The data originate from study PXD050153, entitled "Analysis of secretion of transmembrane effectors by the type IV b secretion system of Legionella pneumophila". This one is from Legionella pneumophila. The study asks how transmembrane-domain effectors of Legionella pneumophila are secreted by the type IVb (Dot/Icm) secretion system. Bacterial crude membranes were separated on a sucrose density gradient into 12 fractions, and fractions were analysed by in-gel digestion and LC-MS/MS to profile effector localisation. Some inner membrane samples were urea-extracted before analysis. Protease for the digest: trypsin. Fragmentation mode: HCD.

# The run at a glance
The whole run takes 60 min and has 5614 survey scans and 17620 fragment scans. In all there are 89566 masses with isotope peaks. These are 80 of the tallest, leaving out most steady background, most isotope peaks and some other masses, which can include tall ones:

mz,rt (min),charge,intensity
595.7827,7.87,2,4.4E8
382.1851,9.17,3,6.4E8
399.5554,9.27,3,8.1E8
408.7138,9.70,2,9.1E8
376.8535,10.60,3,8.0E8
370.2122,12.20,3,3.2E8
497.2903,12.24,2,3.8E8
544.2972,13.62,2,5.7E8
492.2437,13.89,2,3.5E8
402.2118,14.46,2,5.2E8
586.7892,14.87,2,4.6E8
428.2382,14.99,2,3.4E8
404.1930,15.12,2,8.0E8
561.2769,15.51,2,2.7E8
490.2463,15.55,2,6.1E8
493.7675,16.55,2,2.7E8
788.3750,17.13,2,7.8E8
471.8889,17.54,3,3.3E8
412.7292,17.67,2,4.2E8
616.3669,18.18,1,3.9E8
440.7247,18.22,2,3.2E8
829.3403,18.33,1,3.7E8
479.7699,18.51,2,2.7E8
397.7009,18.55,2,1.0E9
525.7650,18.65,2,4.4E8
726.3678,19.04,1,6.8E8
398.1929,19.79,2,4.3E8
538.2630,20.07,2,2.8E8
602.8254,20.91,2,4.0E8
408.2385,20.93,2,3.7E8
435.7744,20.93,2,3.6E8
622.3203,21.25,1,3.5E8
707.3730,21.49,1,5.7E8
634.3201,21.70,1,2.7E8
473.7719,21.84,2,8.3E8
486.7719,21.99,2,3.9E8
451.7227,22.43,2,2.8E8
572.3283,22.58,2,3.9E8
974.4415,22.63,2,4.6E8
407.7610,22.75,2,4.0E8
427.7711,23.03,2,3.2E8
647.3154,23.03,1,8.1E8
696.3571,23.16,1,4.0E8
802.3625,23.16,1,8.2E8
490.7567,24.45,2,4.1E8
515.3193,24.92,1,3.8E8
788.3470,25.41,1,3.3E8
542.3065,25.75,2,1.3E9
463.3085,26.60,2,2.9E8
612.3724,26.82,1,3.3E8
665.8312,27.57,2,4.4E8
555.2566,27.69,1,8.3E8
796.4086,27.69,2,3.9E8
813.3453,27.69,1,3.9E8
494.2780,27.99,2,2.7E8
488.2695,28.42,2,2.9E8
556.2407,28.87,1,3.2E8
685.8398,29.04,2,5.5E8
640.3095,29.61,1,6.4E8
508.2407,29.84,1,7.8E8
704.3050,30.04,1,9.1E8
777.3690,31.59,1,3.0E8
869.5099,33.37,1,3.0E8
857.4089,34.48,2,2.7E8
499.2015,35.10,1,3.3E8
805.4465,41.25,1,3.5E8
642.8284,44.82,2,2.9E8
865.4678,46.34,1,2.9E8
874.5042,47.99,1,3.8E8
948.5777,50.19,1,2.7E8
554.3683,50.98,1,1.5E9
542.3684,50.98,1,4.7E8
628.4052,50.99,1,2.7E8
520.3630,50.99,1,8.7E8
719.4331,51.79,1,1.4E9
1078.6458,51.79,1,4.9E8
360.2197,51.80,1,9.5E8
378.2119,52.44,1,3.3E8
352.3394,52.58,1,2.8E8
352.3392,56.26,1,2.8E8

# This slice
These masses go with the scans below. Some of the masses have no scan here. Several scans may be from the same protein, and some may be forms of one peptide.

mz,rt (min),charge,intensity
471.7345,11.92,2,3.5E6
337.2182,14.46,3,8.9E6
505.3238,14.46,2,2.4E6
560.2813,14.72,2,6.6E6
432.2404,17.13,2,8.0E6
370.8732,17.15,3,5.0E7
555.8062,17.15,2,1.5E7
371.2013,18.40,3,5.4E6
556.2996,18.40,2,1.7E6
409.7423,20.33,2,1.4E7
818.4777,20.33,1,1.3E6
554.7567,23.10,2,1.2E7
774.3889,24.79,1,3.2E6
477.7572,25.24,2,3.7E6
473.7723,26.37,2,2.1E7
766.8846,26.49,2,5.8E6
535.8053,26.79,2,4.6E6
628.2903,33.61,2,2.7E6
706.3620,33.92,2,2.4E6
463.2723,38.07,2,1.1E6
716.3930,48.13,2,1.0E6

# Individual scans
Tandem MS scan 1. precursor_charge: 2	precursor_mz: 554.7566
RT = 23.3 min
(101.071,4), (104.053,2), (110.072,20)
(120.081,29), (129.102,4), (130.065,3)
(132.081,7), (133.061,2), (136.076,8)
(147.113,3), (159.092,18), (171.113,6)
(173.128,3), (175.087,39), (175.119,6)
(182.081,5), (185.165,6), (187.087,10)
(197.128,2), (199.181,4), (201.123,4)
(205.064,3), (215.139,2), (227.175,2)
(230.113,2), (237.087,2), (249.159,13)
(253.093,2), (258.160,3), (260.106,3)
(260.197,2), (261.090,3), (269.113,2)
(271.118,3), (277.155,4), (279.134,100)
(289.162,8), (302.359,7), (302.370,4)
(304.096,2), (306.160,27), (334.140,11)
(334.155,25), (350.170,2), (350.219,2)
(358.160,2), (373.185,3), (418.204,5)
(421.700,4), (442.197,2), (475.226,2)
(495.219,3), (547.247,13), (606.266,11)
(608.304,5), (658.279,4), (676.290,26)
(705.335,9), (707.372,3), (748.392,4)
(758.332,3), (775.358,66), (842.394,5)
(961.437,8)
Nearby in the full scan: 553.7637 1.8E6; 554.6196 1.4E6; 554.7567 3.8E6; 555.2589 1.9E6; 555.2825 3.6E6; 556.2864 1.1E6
Ranking:
* FWVEEENR, 0.99
Source protein: Large ribosomal subunit protein bL28 (rpmB, Q5ZY93)
Peak assignments: 120.081 is immonium F, 159.092 is immonium W, 175.119 is y1, 289.162 is y2, 306.160 is a2, 334.155 is b2, 358.160 is int. VEE, 418.204 is y3, 547.247 is y4, 658.279 is y5-18, 676.290 is y5, 758.332 is y6-17, 775.358 is y6, 961.437 is y7

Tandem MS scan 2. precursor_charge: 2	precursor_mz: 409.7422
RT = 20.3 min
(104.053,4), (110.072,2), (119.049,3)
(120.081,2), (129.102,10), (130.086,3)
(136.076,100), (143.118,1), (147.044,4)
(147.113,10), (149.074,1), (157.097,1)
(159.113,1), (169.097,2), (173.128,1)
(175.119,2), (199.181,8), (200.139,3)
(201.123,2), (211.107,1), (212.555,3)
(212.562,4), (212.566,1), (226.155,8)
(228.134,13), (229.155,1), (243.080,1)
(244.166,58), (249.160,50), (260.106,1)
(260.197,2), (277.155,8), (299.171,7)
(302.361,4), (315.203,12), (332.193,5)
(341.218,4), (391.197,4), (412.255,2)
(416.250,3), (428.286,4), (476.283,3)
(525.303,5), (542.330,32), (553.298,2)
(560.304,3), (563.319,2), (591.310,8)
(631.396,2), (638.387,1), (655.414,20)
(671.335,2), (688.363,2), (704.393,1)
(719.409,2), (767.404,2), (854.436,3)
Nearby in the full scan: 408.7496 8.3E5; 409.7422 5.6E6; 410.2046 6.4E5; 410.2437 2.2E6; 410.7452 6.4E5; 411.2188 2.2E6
Ranking:
* YLNLAPK, 0.99
Source protein: Peptidoglycan D,D-transpeptidase FtsI (ftsI_1, A0A129GGN6)
Peak assignments: 129.102 is y1-18, 130.086 is y1-17, 136.076 is immonium Y, 147.113 is y1, 169.097 is int. AP, 200.139 is int. LN-28, 226.155 is y2-18, 228.134 is int. LN, 244.166 is y2, 249.160 is a2, 277.155 is b2, 299.171 is int. NLA, 315.203 is y3, 341.218 is int. LNL, 391.197 is b3, 412.255 is int. LNLA, 428.286 is y4, 525.303 is y5-17, 542.330 is y5, 638.387 is y6-17, 655.414 is y6

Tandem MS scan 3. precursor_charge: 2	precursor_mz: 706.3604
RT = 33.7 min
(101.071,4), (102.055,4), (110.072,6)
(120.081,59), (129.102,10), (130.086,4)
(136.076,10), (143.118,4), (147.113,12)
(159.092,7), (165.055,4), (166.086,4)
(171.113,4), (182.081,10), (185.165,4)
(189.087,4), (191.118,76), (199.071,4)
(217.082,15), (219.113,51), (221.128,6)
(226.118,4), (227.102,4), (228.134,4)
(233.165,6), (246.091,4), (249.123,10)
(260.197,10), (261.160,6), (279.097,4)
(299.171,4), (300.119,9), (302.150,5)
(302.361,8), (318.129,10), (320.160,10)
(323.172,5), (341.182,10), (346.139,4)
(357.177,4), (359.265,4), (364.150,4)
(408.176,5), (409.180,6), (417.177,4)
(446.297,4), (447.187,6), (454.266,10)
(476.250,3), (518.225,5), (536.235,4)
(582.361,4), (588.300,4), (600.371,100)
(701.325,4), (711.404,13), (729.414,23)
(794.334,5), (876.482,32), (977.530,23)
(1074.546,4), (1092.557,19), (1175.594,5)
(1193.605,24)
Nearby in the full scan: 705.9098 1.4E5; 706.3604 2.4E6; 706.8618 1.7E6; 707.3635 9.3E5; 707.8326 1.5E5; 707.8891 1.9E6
Ranking:
* AFTDTFEPGSVIK, 0.99
Source protein: Peptidoglycan D,D-transpeptidase FtsI (ftsI_1, A0A129GGN6)
Peak assignments: 102.055 is immonium E, 120.081 is immonium F, 129.102 is y1-18, 130.086 is y1-17, 147.113 is y1, 189.087 is int. TD-28, 191.118 is a2, 199.071 is int. TD-18, 217.082 is int. TD, 219.113 is b2, 221.128 is int. FT-28, 227.102 is int. EP, 249.123 is int. FT, 260.197 is y2, 300.119 is int. TDT-18, 302.150 is b3-18, 318.129 is int. TDT, 320.160 is b3, 341.182 is int. PGSV, 346.139 is int. FTD-18, 359.265 is y3, 364.150 is int. FTD, 417.177 is b4-18, 446.297 is y4, 454.266 is int. PGSVI, 518.225 is b5-18, 536.235 is b5, 582.361 is y6-18, 588.300 is y11-18^2+, 600.371 is y6, 711.404 is y7-18, 729.414 is y7, 794.334 is b7-18, 876.482 is y8, 977.530 is y9, 1074.546 is y10-18, 1092.557 is y10, 1175.594 is y11-18, 1193.605 is y11

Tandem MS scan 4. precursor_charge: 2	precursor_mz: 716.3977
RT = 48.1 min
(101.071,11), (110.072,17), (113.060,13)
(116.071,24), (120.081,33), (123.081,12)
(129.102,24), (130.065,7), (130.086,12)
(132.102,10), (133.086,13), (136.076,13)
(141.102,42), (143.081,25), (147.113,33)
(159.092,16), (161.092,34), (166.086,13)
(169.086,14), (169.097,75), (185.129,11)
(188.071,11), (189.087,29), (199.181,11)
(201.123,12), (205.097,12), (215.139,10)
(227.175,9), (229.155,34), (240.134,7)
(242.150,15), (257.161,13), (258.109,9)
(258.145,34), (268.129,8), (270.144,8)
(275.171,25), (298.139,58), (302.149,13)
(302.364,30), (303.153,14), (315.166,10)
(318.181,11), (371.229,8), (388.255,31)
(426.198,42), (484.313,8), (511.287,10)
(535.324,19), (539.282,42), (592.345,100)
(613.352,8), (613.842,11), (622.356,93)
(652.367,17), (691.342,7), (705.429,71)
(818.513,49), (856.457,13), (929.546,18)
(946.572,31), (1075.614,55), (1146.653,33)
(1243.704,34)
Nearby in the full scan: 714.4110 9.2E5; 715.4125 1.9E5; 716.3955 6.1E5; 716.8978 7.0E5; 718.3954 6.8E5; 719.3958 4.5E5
Ranking:
* STPAEQLIGFLQK, 0.99
Source protein: Peptidoglycan D,D-transpeptidase FtsI (ftsI_1, A0A129GGN6)
Peak assignments: 101.071 is immonium Q, 120.081 is immonium F, 129.102 is y1-18, 130.086 is y1-17, 141.102 is int. PA-28, 147.113 is y1, 161.092 is a2, 169.097 is int. PA, 189.087 is b2, 199.181 is int. LI-28, 205.097 is int. GF, 227.175 is int. LI, 242.150 is int. QL, 257.161 is y2-18, 258.109 is int. EQ, 258.145 is a3, 268.129 is b3-18, 270.144 is int. TPA, 275.171 is y2, 298.139 is int. PAE, 318.181 is int. IGF, 371.229 is y3-17, 388.255 is y3, 426.198 is int. PAEQ, 535.324 is y4, 539.282 is int. PAEQL, 592.345 is y5, 613.352 is y11-18^2+, 613.842 is y11-17^2+, 622.356 is y11^2+, 652.367 is int. PAEQLI, 705.429 is y6, 818.513 is y7, 929.546 is y8-17, 946.572 is y8, 1075.614 is y9, 1146.653 is y10, 1243.704 is y11

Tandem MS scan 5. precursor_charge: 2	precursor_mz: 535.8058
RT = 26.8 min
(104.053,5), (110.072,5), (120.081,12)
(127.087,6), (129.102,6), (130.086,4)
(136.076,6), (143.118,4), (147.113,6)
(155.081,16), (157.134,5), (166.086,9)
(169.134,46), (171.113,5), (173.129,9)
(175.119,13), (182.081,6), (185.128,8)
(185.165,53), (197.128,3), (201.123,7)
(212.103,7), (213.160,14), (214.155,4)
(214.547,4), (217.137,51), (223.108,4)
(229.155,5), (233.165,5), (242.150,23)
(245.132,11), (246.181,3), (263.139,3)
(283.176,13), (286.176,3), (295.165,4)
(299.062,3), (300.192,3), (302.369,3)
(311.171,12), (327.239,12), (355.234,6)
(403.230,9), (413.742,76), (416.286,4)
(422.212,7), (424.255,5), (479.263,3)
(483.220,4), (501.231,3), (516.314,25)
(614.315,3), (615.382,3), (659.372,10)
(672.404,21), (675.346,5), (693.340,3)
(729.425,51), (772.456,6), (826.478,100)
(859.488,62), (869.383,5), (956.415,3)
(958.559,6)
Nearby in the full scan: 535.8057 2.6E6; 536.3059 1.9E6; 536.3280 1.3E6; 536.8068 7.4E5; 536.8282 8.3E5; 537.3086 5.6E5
Ranking:
* IMPGGVLVER, 0.99
Source protein: General secretion pathway protein C (lspC, A0A130PW51)
Peak assignments: 104.053 is immonium M, 127.087 is int. PG-28, 155.081 is int. PG, 175.119 is y1, 212.103 is int. PGG, 217.137 is a2, 245.132 is b2, 311.171 is int. PGGV, 403.230 is y3, 413.742 is y8^2+, 424.255 is int. PGGVL, 479.263 is y9^2+, 516.314 is y4, 615.382 is y5, 672.404 is y6, 729.425 is y7, 826.478 is y8
Probable co-eluting peptide: LVSLNEGIVK [z=2] - 147.113 is y1, 213.160 is b2, 246.181 is y2, 300.192 is b3, 416.286 is y4, 659.372 is y6, 772.456 is y7, 859.488 is y8, 958.559 is y9

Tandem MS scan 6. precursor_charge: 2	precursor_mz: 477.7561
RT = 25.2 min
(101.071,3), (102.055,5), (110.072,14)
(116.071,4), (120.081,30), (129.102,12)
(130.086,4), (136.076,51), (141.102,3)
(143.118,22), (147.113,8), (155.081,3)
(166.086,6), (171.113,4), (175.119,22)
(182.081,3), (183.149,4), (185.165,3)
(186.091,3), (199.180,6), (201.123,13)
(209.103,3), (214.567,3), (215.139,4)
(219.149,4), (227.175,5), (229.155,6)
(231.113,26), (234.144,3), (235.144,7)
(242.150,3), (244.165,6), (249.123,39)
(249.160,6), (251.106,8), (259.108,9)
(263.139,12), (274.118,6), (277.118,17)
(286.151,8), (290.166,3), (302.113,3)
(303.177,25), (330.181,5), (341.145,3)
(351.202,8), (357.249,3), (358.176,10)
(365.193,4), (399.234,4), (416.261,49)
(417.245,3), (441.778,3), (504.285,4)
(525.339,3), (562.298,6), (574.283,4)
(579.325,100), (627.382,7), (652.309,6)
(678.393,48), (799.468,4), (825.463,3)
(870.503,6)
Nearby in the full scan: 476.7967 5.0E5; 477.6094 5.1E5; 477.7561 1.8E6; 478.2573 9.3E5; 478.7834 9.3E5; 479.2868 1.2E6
Ranking:
* EFVYLQR, 0.99
Source protein: Peptidoglycan D,D-transpeptidase FtsI (ftsI_1, A0A129GGN6)
Peak assignments: 101.071 is immonium Q, 102.055 is a1, 120.081 is immonium F, 136.076 is immonium Y, 175.119 is y1, 235.144 is int. VY-28, 242.150 is int. LQ, 249.123 is a2, 259.108 is b2-18, 263.139 is int. VY, 277.118 is b2, 286.151 is y2-17, 290.166 is y4^2+, 303.177 is y2, 358.176 is b3-18, 399.234 is y3-17, 416.261 is y3, 504.285 is int. VYLQ, 562.298 is y4-17, 579.325 is y4, 678.393 is y5, 825.463 is y6

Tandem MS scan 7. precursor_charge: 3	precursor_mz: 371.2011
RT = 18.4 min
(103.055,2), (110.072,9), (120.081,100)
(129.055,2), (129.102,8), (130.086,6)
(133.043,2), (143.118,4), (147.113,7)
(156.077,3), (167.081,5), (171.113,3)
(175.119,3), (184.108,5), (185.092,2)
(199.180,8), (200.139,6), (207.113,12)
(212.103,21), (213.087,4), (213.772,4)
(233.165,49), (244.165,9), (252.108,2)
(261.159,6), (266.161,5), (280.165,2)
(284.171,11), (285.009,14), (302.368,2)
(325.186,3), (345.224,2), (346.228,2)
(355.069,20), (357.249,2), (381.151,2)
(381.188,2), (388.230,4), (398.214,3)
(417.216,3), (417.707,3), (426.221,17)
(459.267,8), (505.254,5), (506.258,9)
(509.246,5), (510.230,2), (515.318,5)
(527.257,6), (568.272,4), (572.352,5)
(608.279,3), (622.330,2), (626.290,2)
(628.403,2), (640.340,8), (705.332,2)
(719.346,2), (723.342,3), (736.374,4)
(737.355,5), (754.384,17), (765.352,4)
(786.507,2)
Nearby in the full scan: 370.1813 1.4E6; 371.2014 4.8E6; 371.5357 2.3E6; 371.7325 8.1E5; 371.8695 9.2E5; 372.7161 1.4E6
Ranking:
* FLPNIQ[Deamidated]NHK, 0.95
Source protein: Large ribosomal subunit protein bL28 (rpmB, Q5ZY93)
Peak assignments: 110.072 is immonium H, 120.081 is immonium F, 129.102 is y1-18, 130.086 is y1-17, 147.113 is y1, 184.108 is int. PN-28, 212.103 is int. PN, 233.165 is a2, 252.108 is int. NH, 261.159 is b2, 266.161 is y2-18, 284.171 is y2, 325.186 is int. LPN, 381.151 is int. Q[Deamidated]NH, 381.188 is y3-17, 398.214 is y3, 417.707 is y7-17^2+, 426.221 is y7^2+, 509.246 is y4-18, 510.230 is y4-17, 527.257 is y4, 568.272 is int. PNIQ[Deamidated]N, 640.340 is y5, 705.332 is int. PNIQ[Deamidated]NH, 737.355 is y6-17, 754.384 is y6

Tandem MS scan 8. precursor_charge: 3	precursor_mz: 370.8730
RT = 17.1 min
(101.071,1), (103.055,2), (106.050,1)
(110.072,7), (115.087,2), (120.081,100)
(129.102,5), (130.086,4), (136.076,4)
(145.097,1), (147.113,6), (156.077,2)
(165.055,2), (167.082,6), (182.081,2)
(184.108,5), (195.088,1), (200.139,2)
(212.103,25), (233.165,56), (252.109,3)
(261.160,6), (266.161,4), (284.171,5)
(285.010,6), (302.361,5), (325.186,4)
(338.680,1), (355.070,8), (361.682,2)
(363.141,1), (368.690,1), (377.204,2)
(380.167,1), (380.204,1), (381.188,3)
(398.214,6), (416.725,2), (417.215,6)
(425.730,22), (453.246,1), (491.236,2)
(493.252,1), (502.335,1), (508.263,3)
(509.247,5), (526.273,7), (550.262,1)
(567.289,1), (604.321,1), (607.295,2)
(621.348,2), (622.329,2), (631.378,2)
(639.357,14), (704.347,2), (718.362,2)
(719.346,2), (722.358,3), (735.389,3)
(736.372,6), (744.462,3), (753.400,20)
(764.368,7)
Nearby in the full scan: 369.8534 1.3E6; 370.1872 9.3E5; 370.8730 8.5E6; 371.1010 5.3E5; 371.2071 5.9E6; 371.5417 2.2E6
Against scan 7, the neutral mass is about 0.98 Da lighter. Recurring here: scan 7's b2, y1, y2 and y3. Shifted by that mass, divided by the ion's charge: that scan's y4 to 526.273, y5 to 639.357, y6 to 753.400, y7^2+ to 425.730.
Ranking:
* FLPNIQNHK, 0.99
Source protein: Large ribosomal subunit protein bL28 (rpmB, Q5ZY93)
Peak assignments: 101.071 is immonium Q, 110.072 is immonium H, 120.081 is immonium F, 129.102 is y1-18, 130.086 is y1-17, 147.113 is y1, 184.108 is int. PN-28, 212.103 is int. PN, 233.165 is a2, 252.109 is int. NH, 261.160 is b2, 266.161 is y2-18, 284.171 is y2, 325.186 is int. LPN, 368.690 is y6-17^2+, 377.204 is y6^2+, 380.167 is int. QNH, 380.204 is y3-18, 381.188 is y3-17, 398.214 is y3, 417.215 is y7-17^2+, 425.730 is y7^2+, 453.246 is int. PNIQ, 493.252 is int. IQNH, 508.263 is y4-18, 509.247 is y4-17, 526.273 is y4, 567.289 is int. PNIQN, 622.329 is y5-17, 639.357 is y5, 704.347 is int. PNIQNH, 736.372 is y6-17, 753.400 is y6

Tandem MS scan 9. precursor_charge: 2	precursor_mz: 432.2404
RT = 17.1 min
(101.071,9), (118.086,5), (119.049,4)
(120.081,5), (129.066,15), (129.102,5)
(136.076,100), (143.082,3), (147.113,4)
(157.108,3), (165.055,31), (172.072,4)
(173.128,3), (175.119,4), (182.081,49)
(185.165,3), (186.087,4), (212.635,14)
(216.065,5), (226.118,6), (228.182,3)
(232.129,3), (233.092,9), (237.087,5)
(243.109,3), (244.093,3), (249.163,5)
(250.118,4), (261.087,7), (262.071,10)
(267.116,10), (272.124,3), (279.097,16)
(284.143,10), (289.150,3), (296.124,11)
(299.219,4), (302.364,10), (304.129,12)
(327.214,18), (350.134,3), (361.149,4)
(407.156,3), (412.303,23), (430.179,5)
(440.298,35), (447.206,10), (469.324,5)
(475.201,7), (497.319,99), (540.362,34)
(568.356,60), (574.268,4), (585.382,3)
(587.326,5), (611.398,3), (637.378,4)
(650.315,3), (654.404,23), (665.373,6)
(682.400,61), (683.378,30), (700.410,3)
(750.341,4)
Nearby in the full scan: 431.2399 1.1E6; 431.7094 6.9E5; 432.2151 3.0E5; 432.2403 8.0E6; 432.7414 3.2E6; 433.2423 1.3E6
Ranking: no reliable match

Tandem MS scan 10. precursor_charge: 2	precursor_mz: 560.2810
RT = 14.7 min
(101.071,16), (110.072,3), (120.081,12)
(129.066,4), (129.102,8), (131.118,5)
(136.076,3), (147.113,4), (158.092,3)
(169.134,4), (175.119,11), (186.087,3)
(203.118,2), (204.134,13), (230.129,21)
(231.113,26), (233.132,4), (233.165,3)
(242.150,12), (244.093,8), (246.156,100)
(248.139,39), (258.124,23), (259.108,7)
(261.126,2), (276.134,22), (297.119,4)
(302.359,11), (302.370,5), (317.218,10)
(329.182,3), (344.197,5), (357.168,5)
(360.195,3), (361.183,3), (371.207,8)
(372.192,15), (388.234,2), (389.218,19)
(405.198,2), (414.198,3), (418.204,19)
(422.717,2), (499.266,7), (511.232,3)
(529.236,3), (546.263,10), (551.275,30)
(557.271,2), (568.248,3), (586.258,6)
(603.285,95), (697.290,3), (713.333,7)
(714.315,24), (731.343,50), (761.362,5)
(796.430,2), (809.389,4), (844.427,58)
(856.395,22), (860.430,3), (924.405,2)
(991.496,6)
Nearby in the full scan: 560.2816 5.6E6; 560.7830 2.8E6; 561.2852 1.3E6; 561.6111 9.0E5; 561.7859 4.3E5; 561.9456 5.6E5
Ranking:
* QFLQGQGDAR, 0.99
Source protein: Peptidoglycan D,D-transpeptidase FtsI (ftsI_1, A0A129GGN6)
Peak assignments: 101.071 is a1, 120.081 is immonium F, 158.092 is y1-17, 175.119 is y1, 186.087 is int. QG, 242.150 is int. LQ, 244.093 is int. GDA, 246.156 is y2, 248.139 is a2, 258.124 is b2-18, 259.108 is b2-17, 276.134 is b2, 357.168 is y7-18^2+, 361.183 is y3, 371.207 is b3-18, 372.192 is b3-17, 389.218 is b3, 418.204 is y4, 422.717 is y8^2+, 499.266 is b4-18, 529.236 is y5-17, 546.263 is y5, 551.275 is parent-18^2+, 557.271 is b5-17, 586.258 is y6-17, 603.285 is y6, 713.333 is y7-18, 714.315 is y7-17, 731.343 is y7, 844.427 is y8, 856.395 is b8-18, 991.496 is y9

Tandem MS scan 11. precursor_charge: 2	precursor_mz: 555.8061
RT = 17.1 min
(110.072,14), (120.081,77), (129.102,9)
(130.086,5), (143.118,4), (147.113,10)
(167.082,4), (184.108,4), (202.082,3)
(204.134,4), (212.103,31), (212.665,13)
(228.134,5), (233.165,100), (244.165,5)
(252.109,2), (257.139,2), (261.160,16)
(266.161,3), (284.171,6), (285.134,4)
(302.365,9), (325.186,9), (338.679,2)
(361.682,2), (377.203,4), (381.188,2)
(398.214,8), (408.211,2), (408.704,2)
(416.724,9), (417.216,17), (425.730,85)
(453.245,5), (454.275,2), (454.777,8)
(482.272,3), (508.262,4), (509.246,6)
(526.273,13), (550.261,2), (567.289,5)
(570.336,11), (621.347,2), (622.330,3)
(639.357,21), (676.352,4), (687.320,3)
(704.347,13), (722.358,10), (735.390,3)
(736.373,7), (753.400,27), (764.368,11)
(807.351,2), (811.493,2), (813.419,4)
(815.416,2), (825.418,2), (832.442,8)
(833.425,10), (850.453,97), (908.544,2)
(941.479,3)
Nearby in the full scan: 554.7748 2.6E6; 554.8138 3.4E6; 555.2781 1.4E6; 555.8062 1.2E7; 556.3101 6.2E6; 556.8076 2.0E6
The same neutral mass as scan 8, in a different charge state and at about the same time. Shared peaks include scan 8's y1, y2, y3, y4, y5, y6, y6^2+ and y7^2+.
Ranking:
* FLPNIQNHK, 0.99
Source protein: Large ribosomal subunit protein bL28 (rpmB, Q5ZY93)
Peak assignments: 110.072 is immonium H, 120.081 is immonium F, 129.102 is y1-18, 130.086 is y1-17, 147.113 is y1, 184.108 is int. PN-28, 212.103 is int. PN, 228.134 is int. NI, 233.165 is a2, 252.109 is int. NH, 261.160 is b2, 266.161 is y2-18, 284.171 is y2, 325.186 is int. LPN, 377.203 is y6^2+, 381.188 is y3-17, 398.214 is y3, 417.216 is y7-17^2+, 425.730 is y7^2+, 453.245 is int. PNIQ, 482.272 is y8^2+, 508.262 is y4-18, 509.246 is y4-17, 526.273 is y4, 567.289 is int. PNIQN, 622.330 is y5-17, 639.357 is y5, 704.347 is int. PNIQNH, 736.373 is y6-17, 753.400 is y6, 833.425 is y7-17, 850.453 is y7

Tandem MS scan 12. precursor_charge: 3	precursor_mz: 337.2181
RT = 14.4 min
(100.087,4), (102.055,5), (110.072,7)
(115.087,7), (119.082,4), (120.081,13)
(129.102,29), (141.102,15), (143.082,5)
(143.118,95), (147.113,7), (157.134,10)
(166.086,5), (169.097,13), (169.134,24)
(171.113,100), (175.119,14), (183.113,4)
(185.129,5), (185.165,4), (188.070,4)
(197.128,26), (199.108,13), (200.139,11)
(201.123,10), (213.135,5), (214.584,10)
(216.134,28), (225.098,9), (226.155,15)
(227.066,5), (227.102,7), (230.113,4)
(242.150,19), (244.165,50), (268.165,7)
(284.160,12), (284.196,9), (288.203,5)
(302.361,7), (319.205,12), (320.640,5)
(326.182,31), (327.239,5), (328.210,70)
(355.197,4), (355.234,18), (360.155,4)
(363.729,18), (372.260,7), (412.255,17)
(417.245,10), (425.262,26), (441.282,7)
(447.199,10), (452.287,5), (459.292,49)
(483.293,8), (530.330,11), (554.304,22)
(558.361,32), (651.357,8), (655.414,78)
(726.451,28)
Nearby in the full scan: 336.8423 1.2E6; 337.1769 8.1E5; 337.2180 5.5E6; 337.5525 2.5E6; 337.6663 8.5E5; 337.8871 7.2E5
Ranking:
* IGIAPVSKPK, 0.99
Source protein: Peptidoglycan D,D-transpeptidase FtsI (ftsI_1, A0A129GGN6)
Peak assignments: 129.102 is y1-18, 141.102 is int. AP-28, 143.118 is a2, 147.113 is y1, 157.134 is int. IA-28, 169.097 is int. AP, 169.134 is int. PV-28, 171.113 is b2, 185.129 is int. IA, 197.128 is int. PV, 216.134 is int. SK, 226.155 is y2-18, 242.150 is int. GIA, 244.165 is y2, 268.165 is int. APV, 284.160 is int. PVS, 284.196 is b3, 319.205 is y6-18^2+, 327.239 is a4, 328.210 is y6^2+, 355.197 is int. APVS, 355.234 is b4, 363.729 is y7^2+, 372.260 is y3, 412.255 is int. PVSK, 441.282 is y4-18, 452.287 is b5, 459.292 is y4, 558.361 is y5, 655.414 is y6, 726.451 is y7

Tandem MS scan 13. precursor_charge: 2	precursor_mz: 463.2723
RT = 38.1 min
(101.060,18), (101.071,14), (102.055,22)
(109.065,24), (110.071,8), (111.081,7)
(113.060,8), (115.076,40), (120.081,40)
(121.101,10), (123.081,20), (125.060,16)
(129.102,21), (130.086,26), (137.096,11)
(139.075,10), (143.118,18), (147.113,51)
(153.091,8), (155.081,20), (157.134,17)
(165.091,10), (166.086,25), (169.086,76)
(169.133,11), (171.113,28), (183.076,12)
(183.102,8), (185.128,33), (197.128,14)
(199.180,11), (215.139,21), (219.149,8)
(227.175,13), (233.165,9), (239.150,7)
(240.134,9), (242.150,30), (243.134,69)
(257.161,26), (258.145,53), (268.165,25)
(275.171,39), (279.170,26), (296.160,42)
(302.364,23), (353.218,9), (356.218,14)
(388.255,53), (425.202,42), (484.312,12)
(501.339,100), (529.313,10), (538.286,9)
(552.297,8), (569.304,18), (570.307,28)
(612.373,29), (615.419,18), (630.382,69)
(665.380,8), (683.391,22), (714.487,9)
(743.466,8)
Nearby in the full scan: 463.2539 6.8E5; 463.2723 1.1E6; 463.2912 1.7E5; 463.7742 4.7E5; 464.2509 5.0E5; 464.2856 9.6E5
Ranking: no reliable match

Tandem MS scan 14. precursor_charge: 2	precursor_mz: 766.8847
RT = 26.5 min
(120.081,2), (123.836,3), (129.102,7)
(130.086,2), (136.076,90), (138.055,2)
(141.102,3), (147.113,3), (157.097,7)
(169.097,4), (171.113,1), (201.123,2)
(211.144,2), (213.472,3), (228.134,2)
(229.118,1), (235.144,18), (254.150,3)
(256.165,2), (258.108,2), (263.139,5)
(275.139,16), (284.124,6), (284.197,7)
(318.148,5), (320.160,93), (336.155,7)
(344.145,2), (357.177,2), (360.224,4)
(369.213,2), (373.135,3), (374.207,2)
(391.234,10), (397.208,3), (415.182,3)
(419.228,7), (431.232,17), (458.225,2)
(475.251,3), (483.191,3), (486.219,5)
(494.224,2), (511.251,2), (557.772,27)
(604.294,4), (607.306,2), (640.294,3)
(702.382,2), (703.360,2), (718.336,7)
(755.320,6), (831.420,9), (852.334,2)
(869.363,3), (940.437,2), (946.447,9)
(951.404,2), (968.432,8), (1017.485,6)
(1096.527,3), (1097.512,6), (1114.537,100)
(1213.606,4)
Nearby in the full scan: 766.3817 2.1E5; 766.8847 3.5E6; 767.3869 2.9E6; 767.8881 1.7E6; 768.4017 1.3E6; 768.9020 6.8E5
Ranking:
* GVYVPADLNEDNVK, 0.99
Source protein: General secretion pathway protein C (lspC, A0A130PW51)
Peak assignments: 129.102 is a2, 130.086 is y1-17, 136.076 is immonium Y, 141.102 is int. PA-28, 147.113 is y1, 157.097 is b2, 169.097 is int. PA, 201.123 is int. DL-28, 228.134 is int. LN, 229.118 is int. DL, 235.144 is int. VY-28, 263.139 is int. VY, 284.124 is int. PAD, 320.160 is b3, 357.177 is int. LNE, 360.224 is y3, 391.234 is a4, 397.208 is int. PADL, 419.228 is b4, 431.232 is int. YVPA, 458.225 is y4-17, 475.251 is y4, 511.251 is int. PADLN, 557.772 is y10^2+, 604.294 is y5, 607.306 is y11^2+, 640.294 is int. PADLNE, 718.336 is y6, 831.420 is y7, 946.447 is y8, 1017.485 is y9, 1096.527 is y10-18, 1097.512 is y10-17, 1114.537 is y10, 1213.606 is y11

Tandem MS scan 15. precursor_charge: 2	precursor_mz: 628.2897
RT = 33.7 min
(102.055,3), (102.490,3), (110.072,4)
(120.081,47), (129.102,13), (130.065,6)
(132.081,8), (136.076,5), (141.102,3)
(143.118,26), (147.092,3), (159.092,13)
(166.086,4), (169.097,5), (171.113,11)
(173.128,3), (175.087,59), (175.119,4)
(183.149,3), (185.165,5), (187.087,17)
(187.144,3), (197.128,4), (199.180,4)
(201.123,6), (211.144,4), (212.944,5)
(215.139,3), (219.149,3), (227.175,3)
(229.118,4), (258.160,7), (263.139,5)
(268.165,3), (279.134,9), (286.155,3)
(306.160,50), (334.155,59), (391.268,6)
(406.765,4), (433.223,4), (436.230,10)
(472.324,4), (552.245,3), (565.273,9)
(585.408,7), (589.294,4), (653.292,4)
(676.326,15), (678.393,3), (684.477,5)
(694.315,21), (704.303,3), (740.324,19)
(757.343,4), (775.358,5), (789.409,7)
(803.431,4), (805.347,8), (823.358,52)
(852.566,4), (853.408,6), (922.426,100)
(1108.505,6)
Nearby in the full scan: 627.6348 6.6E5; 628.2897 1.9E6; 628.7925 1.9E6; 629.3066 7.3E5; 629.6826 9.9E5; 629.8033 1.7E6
Relative to scan 1, this peptide measures about 147.07 Da heavier. Recurring here: that scan's b2. Shifted by that mass: that scan's y2 to 436.230 (y3 here), y3 to 565.273 (y4 here), y4 to 694.315 (y5 here), y5 to 823.358 (y6 here), y6 to 922.426 (y7 here).
Ranking:
* FWVEEENRF, 0.99
Source protein: Large ribosomal subunit protein bL28 (rpmB, Q5ZY93)
Peak assignments: 102.055 is immonium E, 120.081 is immonium F, 159.092 is immonium W, 166.086 is y1, 201.123 is int. VE-28, 229.118 is int. VE, 258.160 is int. WV-28, 286.155 is int. WV, 306.160 is a2, 334.155 is b2, 433.223 is b3, 436.230 is y3, 565.273 is y4, 694.315 is y5, 805.347 is y6-18, 823.358 is y6, 922.426 is y7, 1108.505 is y8

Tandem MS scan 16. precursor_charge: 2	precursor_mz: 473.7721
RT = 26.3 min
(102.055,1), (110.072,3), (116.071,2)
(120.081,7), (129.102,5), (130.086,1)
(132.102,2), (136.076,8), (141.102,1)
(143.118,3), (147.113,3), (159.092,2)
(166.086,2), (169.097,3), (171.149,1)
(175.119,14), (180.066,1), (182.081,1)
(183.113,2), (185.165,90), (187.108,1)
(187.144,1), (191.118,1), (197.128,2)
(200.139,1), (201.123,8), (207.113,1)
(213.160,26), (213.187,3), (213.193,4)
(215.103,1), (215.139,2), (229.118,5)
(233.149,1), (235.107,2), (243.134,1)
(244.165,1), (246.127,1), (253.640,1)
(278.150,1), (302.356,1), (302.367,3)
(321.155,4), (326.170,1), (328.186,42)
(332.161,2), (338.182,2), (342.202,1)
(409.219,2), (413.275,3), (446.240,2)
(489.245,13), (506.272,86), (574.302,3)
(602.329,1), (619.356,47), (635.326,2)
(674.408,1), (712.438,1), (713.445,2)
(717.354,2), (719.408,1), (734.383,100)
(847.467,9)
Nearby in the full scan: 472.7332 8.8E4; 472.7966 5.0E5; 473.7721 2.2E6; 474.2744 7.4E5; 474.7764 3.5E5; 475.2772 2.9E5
Ranking:
* VIDIPAYR, 0.99
Source protein: Peptidoglycan D,D-transpeptidase FtsI (ftsI_1, A0A129GGN6)
Peak assignments: 136.076 is immonium Y, 141.102 is int. PA-28, 169.097 is int. PA, 175.119 is y1, 185.165 is a2, 201.123 is int. ID-28, 207.113 is int. AY-28, 213.160 is b2, 229.118 is int. ID, 235.107 is int. AY, 253.640 is y4^2+, 321.155 is y2-17, 326.170 is int. DIP, 328.186 is b3, 332.161 is int. PAY, 338.182 is y2, 342.202 is int. IDI, 409.219 is y3, 489.245 is y4-17, 506.272 is y4, 602.329 is y5-17, 619.356 is y5, 717.354 is y6-17, 734.383 is y6, 847.467 is y7

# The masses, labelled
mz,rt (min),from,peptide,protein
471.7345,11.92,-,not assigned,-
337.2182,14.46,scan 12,IGIAPVSKPK,"Peptidoglycan D,D-transpeptidase FtsI (A0A129GGN6)"
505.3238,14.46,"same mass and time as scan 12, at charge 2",IGIAPVSKPK,"Peptidoglycan D,D-transpeptidase FtsI (A0A129GGN6)"
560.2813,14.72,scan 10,QFLQGQGDAR,"Peptidoglycan D,D-transpeptidase FtsI (A0A129GGN6)"
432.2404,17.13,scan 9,not assigned,-
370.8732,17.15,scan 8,FLPNIQNHK,rpmB
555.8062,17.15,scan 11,FLPNIQNHK,rpmB
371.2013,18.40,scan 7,FLPNIQ[Deamidated]NHK,rpmB
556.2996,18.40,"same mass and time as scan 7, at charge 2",FLPNIQ[Deamidated]NHK,rpmB
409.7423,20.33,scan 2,YLNLAPK,"Peptidoglycan D,D-transpeptidase FtsI (A0A129GGN6)"
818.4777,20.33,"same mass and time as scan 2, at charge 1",YLNLAPK,"Peptidoglycan D,D-transpeptidase FtsI (A0A129GGN6)"
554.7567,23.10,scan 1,FWVEEENR,rpmB
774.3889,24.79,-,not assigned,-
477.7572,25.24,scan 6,EFVYLQR,"Peptidoglycan D,D-transpeptidase FtsI (A0A129GGN6)"
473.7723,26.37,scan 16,VIDIPAYR,"Peptidoglycan D,D-transpeptidase FtsI (A0A129GGN6)"
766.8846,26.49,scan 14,GVYVPADLNEDNVK,lspC
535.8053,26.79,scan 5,IMPGGVLVER,lspC
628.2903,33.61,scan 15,FWVEEENRF,rpmB
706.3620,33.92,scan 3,AFTDTFEPGSVIK,"Peptidoglycan D,D-transpeptidase FtsI (A0A129GGN6)"
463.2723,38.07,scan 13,not assigned,-
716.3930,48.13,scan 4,STPAEQLIGFLQK,"Peptidoglycan D,D-transpeptidase FtsI (A0A129GGN6)"

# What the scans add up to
- Scans 1, 7, 8, 11 and 15: 3 peptides of Large ribosomal subunit protein bL28 (rpmB, Q5ZY93). These scans cover residues 29-46 of its 78 residues.
- Scans 2, 3, 4, 6, 10, 12 and 16: 7 peptides of Peptidoglycan D,D-transpeptidase FtsI (ftsI_1, A0A129GGN6). These scans cover residues 37-46, 50-57, 97-103, 116-122, 280-292, 354-366 and 499-508 of its 553 residues.
- Scans 5 and 14: 2 peptides of General secretion pathway protein C (lspC, A0A130PW51). These scans cover residues 72-85 and 134-143 of its 169 residues.